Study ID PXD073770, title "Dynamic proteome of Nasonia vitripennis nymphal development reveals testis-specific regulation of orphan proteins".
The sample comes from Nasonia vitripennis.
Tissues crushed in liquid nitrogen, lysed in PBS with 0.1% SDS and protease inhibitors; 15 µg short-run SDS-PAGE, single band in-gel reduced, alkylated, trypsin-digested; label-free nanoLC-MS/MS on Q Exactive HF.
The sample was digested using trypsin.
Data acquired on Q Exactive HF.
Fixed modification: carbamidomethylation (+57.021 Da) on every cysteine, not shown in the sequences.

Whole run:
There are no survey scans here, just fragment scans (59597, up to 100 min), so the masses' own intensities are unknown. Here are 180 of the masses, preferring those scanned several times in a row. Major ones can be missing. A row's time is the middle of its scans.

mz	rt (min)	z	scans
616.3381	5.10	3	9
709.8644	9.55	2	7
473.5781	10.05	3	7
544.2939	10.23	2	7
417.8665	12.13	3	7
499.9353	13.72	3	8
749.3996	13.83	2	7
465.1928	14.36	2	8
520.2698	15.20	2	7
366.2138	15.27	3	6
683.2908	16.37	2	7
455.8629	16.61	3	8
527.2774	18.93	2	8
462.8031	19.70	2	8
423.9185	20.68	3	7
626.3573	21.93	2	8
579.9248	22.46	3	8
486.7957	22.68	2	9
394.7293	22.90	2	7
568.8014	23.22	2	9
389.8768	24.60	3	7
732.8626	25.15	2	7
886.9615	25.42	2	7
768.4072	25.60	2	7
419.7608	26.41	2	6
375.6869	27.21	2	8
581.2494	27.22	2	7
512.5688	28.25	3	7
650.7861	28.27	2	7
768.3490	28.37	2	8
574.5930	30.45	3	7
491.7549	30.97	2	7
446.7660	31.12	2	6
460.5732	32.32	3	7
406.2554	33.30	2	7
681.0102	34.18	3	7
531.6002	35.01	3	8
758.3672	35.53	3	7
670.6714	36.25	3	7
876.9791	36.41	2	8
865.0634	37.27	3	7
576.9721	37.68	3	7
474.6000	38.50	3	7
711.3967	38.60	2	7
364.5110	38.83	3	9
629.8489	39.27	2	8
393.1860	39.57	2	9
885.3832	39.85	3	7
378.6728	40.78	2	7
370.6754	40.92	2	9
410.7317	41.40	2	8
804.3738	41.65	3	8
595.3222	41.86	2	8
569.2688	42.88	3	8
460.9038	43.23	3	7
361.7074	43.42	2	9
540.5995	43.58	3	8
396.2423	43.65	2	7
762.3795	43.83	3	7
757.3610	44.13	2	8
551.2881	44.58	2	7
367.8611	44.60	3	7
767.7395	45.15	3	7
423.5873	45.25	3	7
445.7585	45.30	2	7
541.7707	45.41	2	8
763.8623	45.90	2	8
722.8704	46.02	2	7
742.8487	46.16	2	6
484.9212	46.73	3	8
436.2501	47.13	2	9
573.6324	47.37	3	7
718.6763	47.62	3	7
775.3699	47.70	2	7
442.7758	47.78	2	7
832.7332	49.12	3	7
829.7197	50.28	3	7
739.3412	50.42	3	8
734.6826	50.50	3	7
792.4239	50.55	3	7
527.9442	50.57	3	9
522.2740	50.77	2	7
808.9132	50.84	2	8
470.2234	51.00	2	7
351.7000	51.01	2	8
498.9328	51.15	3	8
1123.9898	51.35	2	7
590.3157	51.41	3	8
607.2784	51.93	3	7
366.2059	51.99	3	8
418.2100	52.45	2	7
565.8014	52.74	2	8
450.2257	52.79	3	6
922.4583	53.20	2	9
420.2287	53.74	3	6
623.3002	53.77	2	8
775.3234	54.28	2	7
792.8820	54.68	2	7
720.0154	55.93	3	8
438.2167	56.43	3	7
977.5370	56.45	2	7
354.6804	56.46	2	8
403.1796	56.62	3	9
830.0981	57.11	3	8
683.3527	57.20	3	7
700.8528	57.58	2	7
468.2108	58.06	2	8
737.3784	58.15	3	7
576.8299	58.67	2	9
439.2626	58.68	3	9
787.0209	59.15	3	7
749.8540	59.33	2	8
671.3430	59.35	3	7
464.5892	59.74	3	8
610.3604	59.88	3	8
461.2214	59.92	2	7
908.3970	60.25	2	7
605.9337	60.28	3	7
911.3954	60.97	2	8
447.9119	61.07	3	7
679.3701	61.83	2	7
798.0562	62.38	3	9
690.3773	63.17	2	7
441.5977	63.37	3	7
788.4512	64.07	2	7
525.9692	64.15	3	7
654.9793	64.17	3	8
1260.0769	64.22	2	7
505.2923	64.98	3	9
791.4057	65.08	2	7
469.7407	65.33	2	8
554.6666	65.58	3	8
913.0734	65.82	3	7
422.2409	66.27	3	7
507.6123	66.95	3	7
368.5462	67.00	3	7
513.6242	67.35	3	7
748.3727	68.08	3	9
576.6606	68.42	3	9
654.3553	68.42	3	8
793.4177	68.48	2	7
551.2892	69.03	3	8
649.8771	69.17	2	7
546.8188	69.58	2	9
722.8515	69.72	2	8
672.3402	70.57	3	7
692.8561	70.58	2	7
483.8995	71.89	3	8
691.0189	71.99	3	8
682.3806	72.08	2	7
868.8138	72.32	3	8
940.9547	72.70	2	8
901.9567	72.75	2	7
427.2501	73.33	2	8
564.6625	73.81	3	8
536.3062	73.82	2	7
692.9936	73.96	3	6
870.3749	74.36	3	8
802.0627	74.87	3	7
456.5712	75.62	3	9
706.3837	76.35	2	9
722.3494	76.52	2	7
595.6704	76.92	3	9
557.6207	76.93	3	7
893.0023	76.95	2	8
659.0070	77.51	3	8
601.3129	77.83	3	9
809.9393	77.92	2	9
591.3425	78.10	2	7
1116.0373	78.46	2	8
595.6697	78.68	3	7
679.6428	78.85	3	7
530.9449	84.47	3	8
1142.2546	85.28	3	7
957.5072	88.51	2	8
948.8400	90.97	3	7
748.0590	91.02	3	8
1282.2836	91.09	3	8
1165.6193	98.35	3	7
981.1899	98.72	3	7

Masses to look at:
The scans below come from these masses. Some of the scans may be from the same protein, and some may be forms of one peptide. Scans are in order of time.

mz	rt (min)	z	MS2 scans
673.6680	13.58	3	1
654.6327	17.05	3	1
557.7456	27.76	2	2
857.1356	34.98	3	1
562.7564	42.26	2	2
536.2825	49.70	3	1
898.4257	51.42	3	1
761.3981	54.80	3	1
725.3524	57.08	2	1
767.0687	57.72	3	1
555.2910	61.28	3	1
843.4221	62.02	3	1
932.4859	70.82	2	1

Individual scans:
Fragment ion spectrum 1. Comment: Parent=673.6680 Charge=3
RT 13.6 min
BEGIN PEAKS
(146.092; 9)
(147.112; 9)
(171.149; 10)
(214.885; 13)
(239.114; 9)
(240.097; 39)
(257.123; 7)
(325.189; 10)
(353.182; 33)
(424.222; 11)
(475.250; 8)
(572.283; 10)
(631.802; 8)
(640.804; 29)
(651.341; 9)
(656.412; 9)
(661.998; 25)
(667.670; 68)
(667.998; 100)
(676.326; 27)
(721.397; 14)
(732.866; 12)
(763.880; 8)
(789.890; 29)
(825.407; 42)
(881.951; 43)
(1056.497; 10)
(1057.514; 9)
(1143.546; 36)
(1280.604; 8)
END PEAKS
Labelled peaks: y1 (147.112), b2-H2O (239.114), b2-NH3 (240.097), b2 (257.123), b3-NH3 (353.182), b4-NH3 (424.222), y4 (475.250), y11(2+) (572.283), y12-H2O(2+) (631.802), y12(2+) (640.804), b6-NH3 (651.341), precursor-H2O(3+) (667.670), precursor-NH3(3+) (667.998), y13(2+) (676.326), b7-H2O (721.397), y14(2+) (732.866), b15-H2O(2+) (763.880), y15(2+) (789.890), y16(2+) (825.407), y17(2+) (881.951), y11 (1143.546), y12 (1280.604)
ID: QQLANLAHSGGSHKDQAEK, 0.90

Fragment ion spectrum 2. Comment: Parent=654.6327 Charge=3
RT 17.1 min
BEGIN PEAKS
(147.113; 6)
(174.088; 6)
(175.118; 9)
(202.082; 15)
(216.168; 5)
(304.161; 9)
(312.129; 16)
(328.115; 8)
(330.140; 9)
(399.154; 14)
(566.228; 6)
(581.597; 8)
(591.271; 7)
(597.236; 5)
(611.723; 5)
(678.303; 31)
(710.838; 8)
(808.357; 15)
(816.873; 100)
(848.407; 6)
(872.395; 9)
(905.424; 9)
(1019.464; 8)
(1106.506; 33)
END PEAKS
Labelled peaks: a2 (174.088), y1 (175.118), b2 (202.082), y2 (304.161), b3-H2O (312.129), int PDD (328.115), b3 (330.140), y5 (591.271), y6 (678.303), y14(2+) (710.838), y16-NH3(2+) (808.357), y16(2+) (816.873), y8 (848.407), y17-NH3(2+) (872.395), y9 (905.424), y10 (1019.464), y11 (1106.506)
ID: NSQPDDAKSNGGLSSAEER, 0.99

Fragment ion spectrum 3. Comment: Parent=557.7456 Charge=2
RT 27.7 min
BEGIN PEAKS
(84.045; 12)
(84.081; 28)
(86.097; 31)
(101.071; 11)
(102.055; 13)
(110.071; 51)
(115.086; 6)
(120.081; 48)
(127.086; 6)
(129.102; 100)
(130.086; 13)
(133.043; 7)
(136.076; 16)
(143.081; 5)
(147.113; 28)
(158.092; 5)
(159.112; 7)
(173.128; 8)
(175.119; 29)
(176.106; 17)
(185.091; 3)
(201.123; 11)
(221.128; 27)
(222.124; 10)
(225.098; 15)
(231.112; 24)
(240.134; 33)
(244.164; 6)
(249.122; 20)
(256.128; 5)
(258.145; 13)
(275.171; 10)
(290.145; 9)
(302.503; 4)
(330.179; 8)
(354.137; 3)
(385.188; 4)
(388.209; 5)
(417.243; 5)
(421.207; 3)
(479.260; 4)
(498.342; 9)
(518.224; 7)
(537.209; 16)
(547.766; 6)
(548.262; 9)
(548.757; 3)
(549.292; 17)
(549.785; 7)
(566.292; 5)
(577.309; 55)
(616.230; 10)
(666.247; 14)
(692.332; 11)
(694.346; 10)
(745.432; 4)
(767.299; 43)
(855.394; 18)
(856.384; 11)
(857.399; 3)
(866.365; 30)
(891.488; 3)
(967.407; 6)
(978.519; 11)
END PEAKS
Labelled peaks: imm. E-H2O (84.045), imm. E (102.055), imm. F (120.081), imm. C(cam) (133.043), y1-NH3 (158.092), y1 (175.119), a2 (221.128), b2-H2O (231.112), b2 (249.122), y2 (290.145), b3-H2O (330.179), y4 (537.209), y5 (666.247), y6 (767.299), y7 (866.365), y8 (967.407)
ID: FTVTESCDR, 0.99
Likely interfering peptide: HSEIVAGFQK/2 at m/z 558.30, with y1 (147.113), b2 (225.098), y2 (275.171), b3 (354.137), y4 (479.260), b5 (566.292), b7 (694.346), y8 (891.488), y9 (978.519)

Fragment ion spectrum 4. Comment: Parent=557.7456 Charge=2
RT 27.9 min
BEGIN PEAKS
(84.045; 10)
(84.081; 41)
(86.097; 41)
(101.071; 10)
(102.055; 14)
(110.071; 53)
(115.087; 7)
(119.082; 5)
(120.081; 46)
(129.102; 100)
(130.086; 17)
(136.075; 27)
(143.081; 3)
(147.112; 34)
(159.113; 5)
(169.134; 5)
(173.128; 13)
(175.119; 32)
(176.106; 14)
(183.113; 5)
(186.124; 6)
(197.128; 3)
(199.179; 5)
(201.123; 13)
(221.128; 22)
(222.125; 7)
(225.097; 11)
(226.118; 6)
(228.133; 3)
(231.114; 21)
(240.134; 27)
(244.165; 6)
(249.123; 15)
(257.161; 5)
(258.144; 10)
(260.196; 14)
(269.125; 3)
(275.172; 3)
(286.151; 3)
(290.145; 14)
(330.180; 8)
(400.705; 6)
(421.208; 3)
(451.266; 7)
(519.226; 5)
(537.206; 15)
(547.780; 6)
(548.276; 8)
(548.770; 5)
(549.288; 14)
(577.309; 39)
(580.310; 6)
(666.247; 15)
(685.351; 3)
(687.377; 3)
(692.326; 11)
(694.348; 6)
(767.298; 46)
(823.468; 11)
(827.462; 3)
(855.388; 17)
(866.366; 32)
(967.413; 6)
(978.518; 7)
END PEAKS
Same precursor as scan 3 and at about the same time. The peaks in common include that scan's b2, y1, y2, y4, y5, y6, y7 and y8.
Labelled peaks: imm. E-H2O (84.045), imm. E (102.055), imm. F (120.081), y1 (175.119), a2 (221.128), b2-H2O (231.114), b2 (249.123), y2 (290.145), b3-H2O (330.180), y4 (537.206), y5 (666.247), y6 (767.298), y7 (866.366), y8 (967.413)
ID: FTVTESCDR, 0.99

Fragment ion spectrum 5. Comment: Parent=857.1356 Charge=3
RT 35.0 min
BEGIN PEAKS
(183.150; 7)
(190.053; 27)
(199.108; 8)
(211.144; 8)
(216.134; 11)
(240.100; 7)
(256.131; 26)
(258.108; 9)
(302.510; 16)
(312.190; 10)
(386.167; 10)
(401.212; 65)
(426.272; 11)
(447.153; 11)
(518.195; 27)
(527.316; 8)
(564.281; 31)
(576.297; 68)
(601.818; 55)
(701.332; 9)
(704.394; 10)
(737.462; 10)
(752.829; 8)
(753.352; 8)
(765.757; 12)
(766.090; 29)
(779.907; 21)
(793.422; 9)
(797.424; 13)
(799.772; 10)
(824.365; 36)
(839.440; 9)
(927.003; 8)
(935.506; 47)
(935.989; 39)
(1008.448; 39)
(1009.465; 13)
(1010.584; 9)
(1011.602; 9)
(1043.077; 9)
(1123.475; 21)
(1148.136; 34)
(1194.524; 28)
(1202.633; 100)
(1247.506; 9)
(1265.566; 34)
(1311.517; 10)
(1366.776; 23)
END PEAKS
Labelled peaks: int PI-CO (183.150), int TP (199.108), int PI (211.144), y2-H2O (216.134), b3-H2O (256.131), int TPI (312.190), int PSNS (386.167), int PISK (426.272), y6 (576.297), y12(2+) (601.818), y7 (704.394), y23(3+) (765.757), y23(3+) isotope (766.090), y16(2+) (779.907), y19-NH3(2+) (927.003), y19(2+) (935.506), b10 (1010.584), y21(2+) (1043.077), y23(2+) (1148.136), y12 (1202.633), b14 (1366.776)
ID: ATTPISKPLTPTSAPSNSLKPSASSK via the M+1 peak, 0.90

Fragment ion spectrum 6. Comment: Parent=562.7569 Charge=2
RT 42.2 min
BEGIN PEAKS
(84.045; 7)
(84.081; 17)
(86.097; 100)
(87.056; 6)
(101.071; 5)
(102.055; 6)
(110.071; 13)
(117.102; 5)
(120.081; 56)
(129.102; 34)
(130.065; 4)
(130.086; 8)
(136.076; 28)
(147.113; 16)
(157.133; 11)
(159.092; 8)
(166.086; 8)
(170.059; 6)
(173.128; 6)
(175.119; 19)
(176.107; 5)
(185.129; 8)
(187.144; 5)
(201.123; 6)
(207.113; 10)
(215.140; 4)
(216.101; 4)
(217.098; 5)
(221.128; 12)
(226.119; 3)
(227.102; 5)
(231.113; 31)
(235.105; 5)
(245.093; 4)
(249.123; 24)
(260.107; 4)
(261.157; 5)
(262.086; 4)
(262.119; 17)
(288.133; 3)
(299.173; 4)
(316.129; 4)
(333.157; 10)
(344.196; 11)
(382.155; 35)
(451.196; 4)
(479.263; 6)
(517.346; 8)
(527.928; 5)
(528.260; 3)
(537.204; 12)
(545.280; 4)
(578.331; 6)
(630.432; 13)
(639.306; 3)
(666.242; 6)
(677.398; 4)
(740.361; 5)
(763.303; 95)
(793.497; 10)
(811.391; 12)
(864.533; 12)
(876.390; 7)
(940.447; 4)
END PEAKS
Labelled peaks: imm. E-H2O (84.045), imm. L/I (86.097), imm. E (102.055), imm. F (120.081), y1 (175.119), int TI-CO (187.144), int TI (215.140), a2 (221.128), int PE (227.102), b2-H2O (231.113), b2 (249.123), b3-H2O (344.196), y6(2+) (382.155), y4 (537.204), y6 (763.303), y7 (876.390)
ID: FTIPESCDR, 0.99
Likely interfering peptide: FNAYITLRK/2 at m/z 563.32, with y1 (147.113), b2 (262.119), b3 (333.157), y4 (517.346), y5 (630.432), y6 (793.497), y7 (864.533)

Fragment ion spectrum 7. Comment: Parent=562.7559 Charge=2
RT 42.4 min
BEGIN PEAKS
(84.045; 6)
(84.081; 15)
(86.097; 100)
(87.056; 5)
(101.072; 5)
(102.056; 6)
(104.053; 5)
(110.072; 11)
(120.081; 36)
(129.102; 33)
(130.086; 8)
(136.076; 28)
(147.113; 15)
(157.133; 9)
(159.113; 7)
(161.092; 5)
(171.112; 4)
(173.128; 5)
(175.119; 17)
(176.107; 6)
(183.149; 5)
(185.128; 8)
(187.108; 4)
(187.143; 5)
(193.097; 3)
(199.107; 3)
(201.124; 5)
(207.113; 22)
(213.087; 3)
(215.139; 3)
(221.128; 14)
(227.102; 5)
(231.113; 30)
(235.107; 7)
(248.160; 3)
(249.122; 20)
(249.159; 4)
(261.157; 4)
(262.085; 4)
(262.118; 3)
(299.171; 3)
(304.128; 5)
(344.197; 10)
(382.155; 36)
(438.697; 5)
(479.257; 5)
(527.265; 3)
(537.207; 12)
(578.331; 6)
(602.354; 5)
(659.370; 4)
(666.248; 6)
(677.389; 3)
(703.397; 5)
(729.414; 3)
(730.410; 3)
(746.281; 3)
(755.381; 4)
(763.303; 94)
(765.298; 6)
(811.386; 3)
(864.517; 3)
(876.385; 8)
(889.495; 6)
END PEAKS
The same precursor as scan 6 and at about the same time. The peaks in common include that scan's b2, y1, y4, y6, y6(2+) and y7.
Labelled peaks: imm. E-H2O (84.045), imm. L/I (86.097), imm. E (102.056), imm. F (120.081), y1 (175.119), int TI-CO (187.143), int PE-CO (199.107), int TI (215.139), a2 (221.128), int PE (227.102), b2-H2O (231.113), b2 (249.122), b3-H2O (344.197), y6(2+) (382.155), y7(2+) (438.697), y4 (537.207), y5 (666.248), y6-NH3 (746.281), y6 (763.303), y7 (876.385)
ID: FTIPESCDR, 0.99

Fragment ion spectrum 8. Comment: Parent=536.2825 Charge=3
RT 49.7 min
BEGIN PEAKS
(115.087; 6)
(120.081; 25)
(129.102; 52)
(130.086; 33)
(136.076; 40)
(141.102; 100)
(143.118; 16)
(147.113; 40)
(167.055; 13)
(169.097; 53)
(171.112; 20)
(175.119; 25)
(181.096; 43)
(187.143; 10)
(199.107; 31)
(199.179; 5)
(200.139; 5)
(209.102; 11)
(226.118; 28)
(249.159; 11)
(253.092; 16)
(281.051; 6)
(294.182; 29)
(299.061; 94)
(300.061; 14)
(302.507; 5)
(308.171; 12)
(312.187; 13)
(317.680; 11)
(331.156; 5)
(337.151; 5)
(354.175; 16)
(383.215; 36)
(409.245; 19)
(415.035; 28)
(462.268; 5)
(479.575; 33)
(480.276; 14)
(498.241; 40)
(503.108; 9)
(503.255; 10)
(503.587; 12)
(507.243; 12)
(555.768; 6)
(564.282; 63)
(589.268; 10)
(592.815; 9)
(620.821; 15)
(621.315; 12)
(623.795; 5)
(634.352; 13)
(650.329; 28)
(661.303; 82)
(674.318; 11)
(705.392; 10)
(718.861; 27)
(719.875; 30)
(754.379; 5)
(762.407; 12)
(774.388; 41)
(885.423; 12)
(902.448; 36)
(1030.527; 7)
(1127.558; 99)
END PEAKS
Labelled peaks: imm. Y (136.076), a2 (141.102), b2 (169.097), int PT-CO (171.112), y1 (175.119), int PT-H2O (181.096), int PT (199.107), int AH (209.102), int PQ (226.118), y5(2+) (331.156), int PQQ (354.175), y3 (383.215), int PPTL (409.245), b5-H2O (462.268), b5 (480.276), y4 (498.241), y8-NH3(2+) (507.243), y9-NH3(2+) (555.768), y9(2+) (564.282), y10(2+) (620.821), int PPTLPQ (634.352), y5 (661.303), b7 (705.392), y12(2+) (719.875), y6 (774.388), y7-NH3 (885.423), y7 (902.448), y9 (1127.558)
ID: APPTLPQQLYDAHR, 0.99

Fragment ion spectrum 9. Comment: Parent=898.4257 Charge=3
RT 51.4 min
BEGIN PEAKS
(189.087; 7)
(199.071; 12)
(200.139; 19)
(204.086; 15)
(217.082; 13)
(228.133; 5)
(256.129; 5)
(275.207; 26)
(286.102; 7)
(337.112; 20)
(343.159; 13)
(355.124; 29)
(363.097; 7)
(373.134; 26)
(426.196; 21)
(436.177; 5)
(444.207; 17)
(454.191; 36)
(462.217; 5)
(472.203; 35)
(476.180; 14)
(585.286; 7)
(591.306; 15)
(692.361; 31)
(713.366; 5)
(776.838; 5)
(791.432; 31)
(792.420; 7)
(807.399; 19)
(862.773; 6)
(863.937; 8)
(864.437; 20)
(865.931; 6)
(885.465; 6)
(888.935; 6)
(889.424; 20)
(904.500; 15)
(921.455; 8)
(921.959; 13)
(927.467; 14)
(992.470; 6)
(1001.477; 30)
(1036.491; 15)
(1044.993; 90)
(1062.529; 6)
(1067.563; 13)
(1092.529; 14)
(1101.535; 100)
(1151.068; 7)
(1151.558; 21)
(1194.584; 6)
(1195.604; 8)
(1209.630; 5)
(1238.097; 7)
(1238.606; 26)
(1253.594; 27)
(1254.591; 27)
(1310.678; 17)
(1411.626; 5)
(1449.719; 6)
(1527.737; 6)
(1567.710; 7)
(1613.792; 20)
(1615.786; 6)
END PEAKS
Labelled peaks: a2 (189.087), b2-H2O (199.071), b2 (217.082), y2 (275.207), b3-H2O (286.102), int SCD (363.097), b4-H2O (373.134), b5-H2O (472.203), int LSCD (476.180), b6-H2O (585.286), y6 (591.306), y7 (692.361), y13(2+) (713.366), y8 (791.432), y15(2+) (807.399), y16(2+) (863.937), y16(2+) isotope (864.437), y9 (904.500), y17(2+) (921.455), y17(2+) isotope (921.959), y18-H2O(2+) (992.470), y18(2+) (1001.477), y19-NH3(2+) (1036.491), y19(2+) (1044.993), y10 (1067.563), y20-H2O(2+) (1092.529), y20(2+) (1101.535), y21(2+) (1151.068), y22(2+) (1194.584), y23(2+) (1238.097), y23(2+) isotope (1238.606), y12 (1310.678), y15 (1613.792)
ID: ESSSVLSCDISTDDKYIVTGSGDKK via the M+2 peak, 0.99

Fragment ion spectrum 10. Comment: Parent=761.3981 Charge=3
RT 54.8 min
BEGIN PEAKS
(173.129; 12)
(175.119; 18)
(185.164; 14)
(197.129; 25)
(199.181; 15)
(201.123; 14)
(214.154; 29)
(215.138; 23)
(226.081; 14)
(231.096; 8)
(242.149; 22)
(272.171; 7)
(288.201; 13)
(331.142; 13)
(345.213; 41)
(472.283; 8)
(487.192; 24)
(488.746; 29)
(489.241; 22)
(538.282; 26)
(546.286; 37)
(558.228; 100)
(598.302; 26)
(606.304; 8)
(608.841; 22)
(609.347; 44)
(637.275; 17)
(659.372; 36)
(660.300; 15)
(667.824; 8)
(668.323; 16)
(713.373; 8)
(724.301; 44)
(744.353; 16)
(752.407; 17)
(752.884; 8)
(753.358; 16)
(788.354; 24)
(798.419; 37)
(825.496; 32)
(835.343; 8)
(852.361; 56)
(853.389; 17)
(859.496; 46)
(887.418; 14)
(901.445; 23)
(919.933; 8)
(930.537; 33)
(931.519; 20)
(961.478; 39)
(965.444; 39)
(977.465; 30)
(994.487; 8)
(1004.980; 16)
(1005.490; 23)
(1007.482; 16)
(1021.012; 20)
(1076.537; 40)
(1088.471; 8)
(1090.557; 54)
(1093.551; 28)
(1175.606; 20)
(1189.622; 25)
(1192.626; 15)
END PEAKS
Labelled peaks: a2 (214.154), b2 (242.149), int VCA (331.142), y3 (345.213), b9-H2O(2+) (488.746), b9-NH3(2+) (489.241), b10-H2O(2+) (538.282), y5 (546.286), y6 (659.372), b12-H2O(2+) (667.824), b12-NH3(2+) (668.323), b14-H2O(2+) (752.884), y8 (859.496), y9 (930.537), b9-NH3 (977.465), b9 (994.487), y19(2+) (1021.012), b10-NH3 (1076.537), y10 (1090.557), b10 (1093.551), b11-NH3 (1175.606), y11 (1189.622), b11 (1192.626)
ID: QINTLTHGEVVCAVTISNPTK, 0.90

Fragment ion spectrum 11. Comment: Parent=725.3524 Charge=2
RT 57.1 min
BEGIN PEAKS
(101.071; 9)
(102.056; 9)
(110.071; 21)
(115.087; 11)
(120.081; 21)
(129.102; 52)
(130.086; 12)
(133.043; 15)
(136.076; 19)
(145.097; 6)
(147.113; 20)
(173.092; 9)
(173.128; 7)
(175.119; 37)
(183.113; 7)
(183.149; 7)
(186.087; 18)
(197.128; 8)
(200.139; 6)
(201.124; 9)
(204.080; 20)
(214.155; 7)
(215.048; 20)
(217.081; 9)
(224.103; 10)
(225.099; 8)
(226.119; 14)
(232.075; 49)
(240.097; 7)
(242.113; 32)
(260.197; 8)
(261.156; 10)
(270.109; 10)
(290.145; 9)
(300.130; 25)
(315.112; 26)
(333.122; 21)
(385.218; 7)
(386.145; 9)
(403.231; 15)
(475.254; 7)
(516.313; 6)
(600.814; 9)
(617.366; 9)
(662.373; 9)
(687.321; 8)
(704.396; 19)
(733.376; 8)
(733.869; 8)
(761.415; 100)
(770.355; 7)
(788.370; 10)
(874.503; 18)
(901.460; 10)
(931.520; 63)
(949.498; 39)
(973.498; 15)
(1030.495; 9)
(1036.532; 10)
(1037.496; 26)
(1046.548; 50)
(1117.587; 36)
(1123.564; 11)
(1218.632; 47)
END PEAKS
Labelled peaks: imm. C(cam) (133.043), int TA-CO (145.097), int TA (173.092), y1 (175.119), a2 (204.080), b2 (232.075), y2 (290.145), b3-H2O (315.112), b3 (333.122), y3-H2O (385.218), b4-H2O (386.145), y3 (403.231), y4 (516.313), y12-H2O(2+) (600.814), y5 (617.366), y6 (704.396), y7 (761.415), y8 (874.503), y9 (931.520), y10 (1046.548), y11 (1117.587), y12 (1218.632)
ID: ACTADGLGSTILDR, 0.99

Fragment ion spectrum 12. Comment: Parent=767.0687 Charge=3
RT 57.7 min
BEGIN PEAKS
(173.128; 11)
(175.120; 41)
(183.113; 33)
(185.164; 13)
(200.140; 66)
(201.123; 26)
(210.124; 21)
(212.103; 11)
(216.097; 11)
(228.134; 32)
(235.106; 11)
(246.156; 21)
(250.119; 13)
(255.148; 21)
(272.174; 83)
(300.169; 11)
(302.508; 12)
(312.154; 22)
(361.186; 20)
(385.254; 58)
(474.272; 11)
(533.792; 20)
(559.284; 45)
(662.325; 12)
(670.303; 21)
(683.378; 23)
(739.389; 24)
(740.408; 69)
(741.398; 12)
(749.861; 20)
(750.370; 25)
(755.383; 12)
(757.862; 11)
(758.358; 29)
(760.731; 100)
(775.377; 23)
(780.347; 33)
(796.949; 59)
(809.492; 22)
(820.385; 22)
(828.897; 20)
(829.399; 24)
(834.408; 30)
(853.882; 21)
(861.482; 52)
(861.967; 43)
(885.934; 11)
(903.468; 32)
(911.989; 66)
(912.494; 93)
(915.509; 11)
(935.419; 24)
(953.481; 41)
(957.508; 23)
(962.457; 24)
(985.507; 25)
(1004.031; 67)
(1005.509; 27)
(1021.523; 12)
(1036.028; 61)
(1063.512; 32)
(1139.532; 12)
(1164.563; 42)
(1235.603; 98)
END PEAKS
Labelled peaks: int VT-CO (173.128), y1 (175.120), int VT-H2O (183.113), a2 (200.140), int VT (201.123), b2-H2O (210.124), b2 (228.134), y2-NH3 (255.148), y2 (272.174), b3-NH3 (312.154), y3 (385.254), y9(2+) (533.792), y12(2+) (683.378), y13(2+) (740.408), precursor-H2O(3+) (760.731), y14(2+) (796.949), y15(2+) (861.482), y16-NH3(2+) (903.468), y16(2+) (911.989), y16(2+) isotope (912.494), y17(2+) (985.507), y18-CH4SO(2+) (1004.031), b18-NH3(2+) (1005.509), y18(2+) (1036.028)
ID: QVTM(+15.99)TELNSIVGQQRPDIPR via the M+1 peak, 0.99

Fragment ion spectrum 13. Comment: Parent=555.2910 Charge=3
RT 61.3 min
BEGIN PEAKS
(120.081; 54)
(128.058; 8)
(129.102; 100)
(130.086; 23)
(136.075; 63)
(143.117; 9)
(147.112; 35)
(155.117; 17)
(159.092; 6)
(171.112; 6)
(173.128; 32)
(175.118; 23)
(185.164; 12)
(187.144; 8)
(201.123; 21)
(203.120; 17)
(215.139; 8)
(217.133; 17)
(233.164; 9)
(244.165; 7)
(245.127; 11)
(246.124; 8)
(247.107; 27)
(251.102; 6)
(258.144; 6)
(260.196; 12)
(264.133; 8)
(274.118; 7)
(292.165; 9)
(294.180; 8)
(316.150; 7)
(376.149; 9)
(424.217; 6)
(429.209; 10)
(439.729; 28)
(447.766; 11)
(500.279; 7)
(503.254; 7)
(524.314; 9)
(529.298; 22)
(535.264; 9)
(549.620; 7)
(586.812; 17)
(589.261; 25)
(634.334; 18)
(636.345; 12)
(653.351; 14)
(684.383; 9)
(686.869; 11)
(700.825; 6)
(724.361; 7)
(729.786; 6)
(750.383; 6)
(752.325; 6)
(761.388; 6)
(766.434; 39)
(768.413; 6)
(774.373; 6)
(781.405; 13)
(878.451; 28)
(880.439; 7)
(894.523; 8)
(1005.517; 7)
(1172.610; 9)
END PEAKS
Labelled peaks: y1-H2O (129.102), y1-NH3 (130.086), imm. Y (136.075), y1 (147.112), y2 (260.196), a2 (264.133), b2-H2O (274.118), int TVD (316.150), b3-NH3 (376.149), y7(2+) (447.766), y8(2+) (529.298), precursor-NH3(3+) (549.620), y9(2+) (586.812), b5-H2O (589.261), y10(2+) (636.345), y5 (653.351), y11(2+) (686.869), b6-H2O (752.325), y6 (766.434), y7 (894.523), y9 (1172.610)
ID: QYTVDYKLETYLK, 0.99

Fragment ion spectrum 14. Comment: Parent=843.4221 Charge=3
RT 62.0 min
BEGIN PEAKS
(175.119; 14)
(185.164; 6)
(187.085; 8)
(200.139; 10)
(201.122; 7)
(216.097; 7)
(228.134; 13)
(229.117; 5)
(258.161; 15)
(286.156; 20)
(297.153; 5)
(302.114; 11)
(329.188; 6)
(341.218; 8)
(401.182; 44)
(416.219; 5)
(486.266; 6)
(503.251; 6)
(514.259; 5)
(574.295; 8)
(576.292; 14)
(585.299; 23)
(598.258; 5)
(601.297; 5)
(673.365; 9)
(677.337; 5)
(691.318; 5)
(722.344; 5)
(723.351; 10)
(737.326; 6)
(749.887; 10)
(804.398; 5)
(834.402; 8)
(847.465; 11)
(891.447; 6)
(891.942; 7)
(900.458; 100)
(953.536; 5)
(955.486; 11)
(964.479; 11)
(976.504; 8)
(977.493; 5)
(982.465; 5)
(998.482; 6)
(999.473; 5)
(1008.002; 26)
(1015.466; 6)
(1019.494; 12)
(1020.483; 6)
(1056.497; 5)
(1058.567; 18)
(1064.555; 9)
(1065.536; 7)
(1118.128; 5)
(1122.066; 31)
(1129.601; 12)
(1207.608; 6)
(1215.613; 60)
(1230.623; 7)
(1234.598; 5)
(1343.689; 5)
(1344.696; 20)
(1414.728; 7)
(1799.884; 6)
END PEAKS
Labelled peaks: y1 (175.119), int AK (200.139), int IS (201.122), int SQ (216.097), int DI (229.117), a2 (258.161), b2 (286.156), int WD (302.114), b3 (401.182), b4 (514.259), y4 (576.292), b5 (601.297), y5 (691.318), y6 (804.398), y17-H2O(2+) (891.447), y17-NH3(2+) (891.942), y17(2+) (900.458), y18-H2O(2+) (955.486), y18(2+) (964.479), y19-NH3(2+) (999.473), y19(2+) (1008.002), y8 (1019.494), y20(2+) (1064.555), y21(2+) (1122.066), y10 (1215.613), y11 (1343.689), y12 (1414.728), y17 (1799.884)
ID: VWDISQPGGSSAKPVSQLDCLQR, 0.99

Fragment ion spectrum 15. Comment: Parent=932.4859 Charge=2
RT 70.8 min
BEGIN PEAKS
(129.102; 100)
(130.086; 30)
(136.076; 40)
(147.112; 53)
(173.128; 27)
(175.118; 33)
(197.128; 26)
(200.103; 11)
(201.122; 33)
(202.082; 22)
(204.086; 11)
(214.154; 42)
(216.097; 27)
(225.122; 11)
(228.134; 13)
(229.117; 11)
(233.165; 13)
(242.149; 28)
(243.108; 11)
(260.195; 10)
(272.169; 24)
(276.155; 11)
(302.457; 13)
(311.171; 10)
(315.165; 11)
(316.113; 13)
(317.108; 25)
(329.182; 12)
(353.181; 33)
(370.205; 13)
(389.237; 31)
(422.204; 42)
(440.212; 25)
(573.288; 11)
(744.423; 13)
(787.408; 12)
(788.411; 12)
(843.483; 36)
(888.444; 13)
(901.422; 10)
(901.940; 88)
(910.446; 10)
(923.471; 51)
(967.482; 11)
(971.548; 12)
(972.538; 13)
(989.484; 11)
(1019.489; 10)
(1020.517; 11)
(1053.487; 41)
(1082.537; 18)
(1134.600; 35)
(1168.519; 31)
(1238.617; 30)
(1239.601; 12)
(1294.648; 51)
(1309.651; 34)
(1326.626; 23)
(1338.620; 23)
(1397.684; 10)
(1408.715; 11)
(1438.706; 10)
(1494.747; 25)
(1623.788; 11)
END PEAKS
Labelled peaks: y1-H2O (129.102), y1-NH3 (130.086), imm. Y (136.076), y1 (147.112), a2 (214.154), b2-NH3 (225.122), b2 (242.149), y2 (276.155), int IQS-H2O (311.171), int IQS (329.182), b3-NH3 (353.181), b3 (370.205), y3 (389.237), b4-NH3 (440.212), y6 (744.423), y7 (843.483), precursor-H2O(2+) (923.471), y8 (971.548), y9 (1134.600), y10 (1294.648), y12 (1494.747)
ID: QIQSLCYQVNQIIEK, 0.99
Likely interfering peptide: SLNLQAGVVESTENIYK/2 at m/z 932.99, with b2 (201.122), b3 (315.165), y9 (1082.537), y11 (1238.617), y12 (1309.651)

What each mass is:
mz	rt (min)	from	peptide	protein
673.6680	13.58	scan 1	QQLANLAHSGGSHKDQAEK	COP9 signalosome complex subunit 4 (A0A7M7G989)
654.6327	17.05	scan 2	NSQPDDAKSNGGLSSAEER	Groucho/TLE N-terminal Q-rich domain-containing protein (A0A7M7G2N1)
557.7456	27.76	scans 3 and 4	FTVTESCDR	Groucho/TLE N-terminal Q-rich domain-containing protein (A0A7M7G2N1)
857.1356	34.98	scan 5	ATTPISKPLTPTSAPSNSLKPSASSK via the M+1 peak	Groucho/TLE N-terminal Q-rich domain-containing protein (A0A7M7G2N1)
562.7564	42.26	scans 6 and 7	FTIPESCDR	a variant or close relative of Groucho/TLE N-terminal Q-rich domain-containing protein (A0A7M7G2N1)
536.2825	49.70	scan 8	APPTLPQQLYDAHR	Groucho/TLE N-terminal Q-rich domain-containing protein (A0A7M7G2N1)
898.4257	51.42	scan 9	ESSSVLSCDISTDDKYIVTGSGDKK via the M+2 peak	a variant or close relative of Groucho/TLE N-terminal Q-rich domain-containing protein (A0A7M7G2N1)
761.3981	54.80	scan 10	QINTLTHGEVVCAVTISNPTK	Groucho/TLE N-terminal Q-rich domain-containing protein (A0A7M7G2N1)
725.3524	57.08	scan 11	ACTADGLGSTILDR	COP9 signalosome complex subunit 4 (A0A7M7G989)
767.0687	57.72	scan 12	QVTM(+15.99)TELNSIVGQQRPDIPR via the M+1 peak	Groucho/TLE N-terminal Q-rich domain-containing protein (A0A7M7G2N1)
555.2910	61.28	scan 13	QYTVDYKLETYLK	COP9 signalosome complex subunit 4 (A0A7M7G989)
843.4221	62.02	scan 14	VWDISQPGGSSAKPVSQLDCLQR	Groucho/TLE N-terminal Q-rich domain-containing protein (A0A7M7G2N1)
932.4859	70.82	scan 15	QIQSLCYQVNQIIEK	COP9 signalosome complex subunit 4 (A0A7M7G989)

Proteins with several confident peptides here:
- Scans 1, 11, 13 and 15: 4 peptides of COP9 signalosome complex subunit 4 (A0A7M7G989). These scans cover residues 11-29, 142-154, 295-308 and 379-393 of its 412 residues.
- Scans 2, 3, 4, 5, 6, 7, 8, 9, 10, 12 and 14: 9 peptides of Groucho/TLE N-terminal Q-rich domain-containing protein (A0A7M7G2N1) or of its close relatives.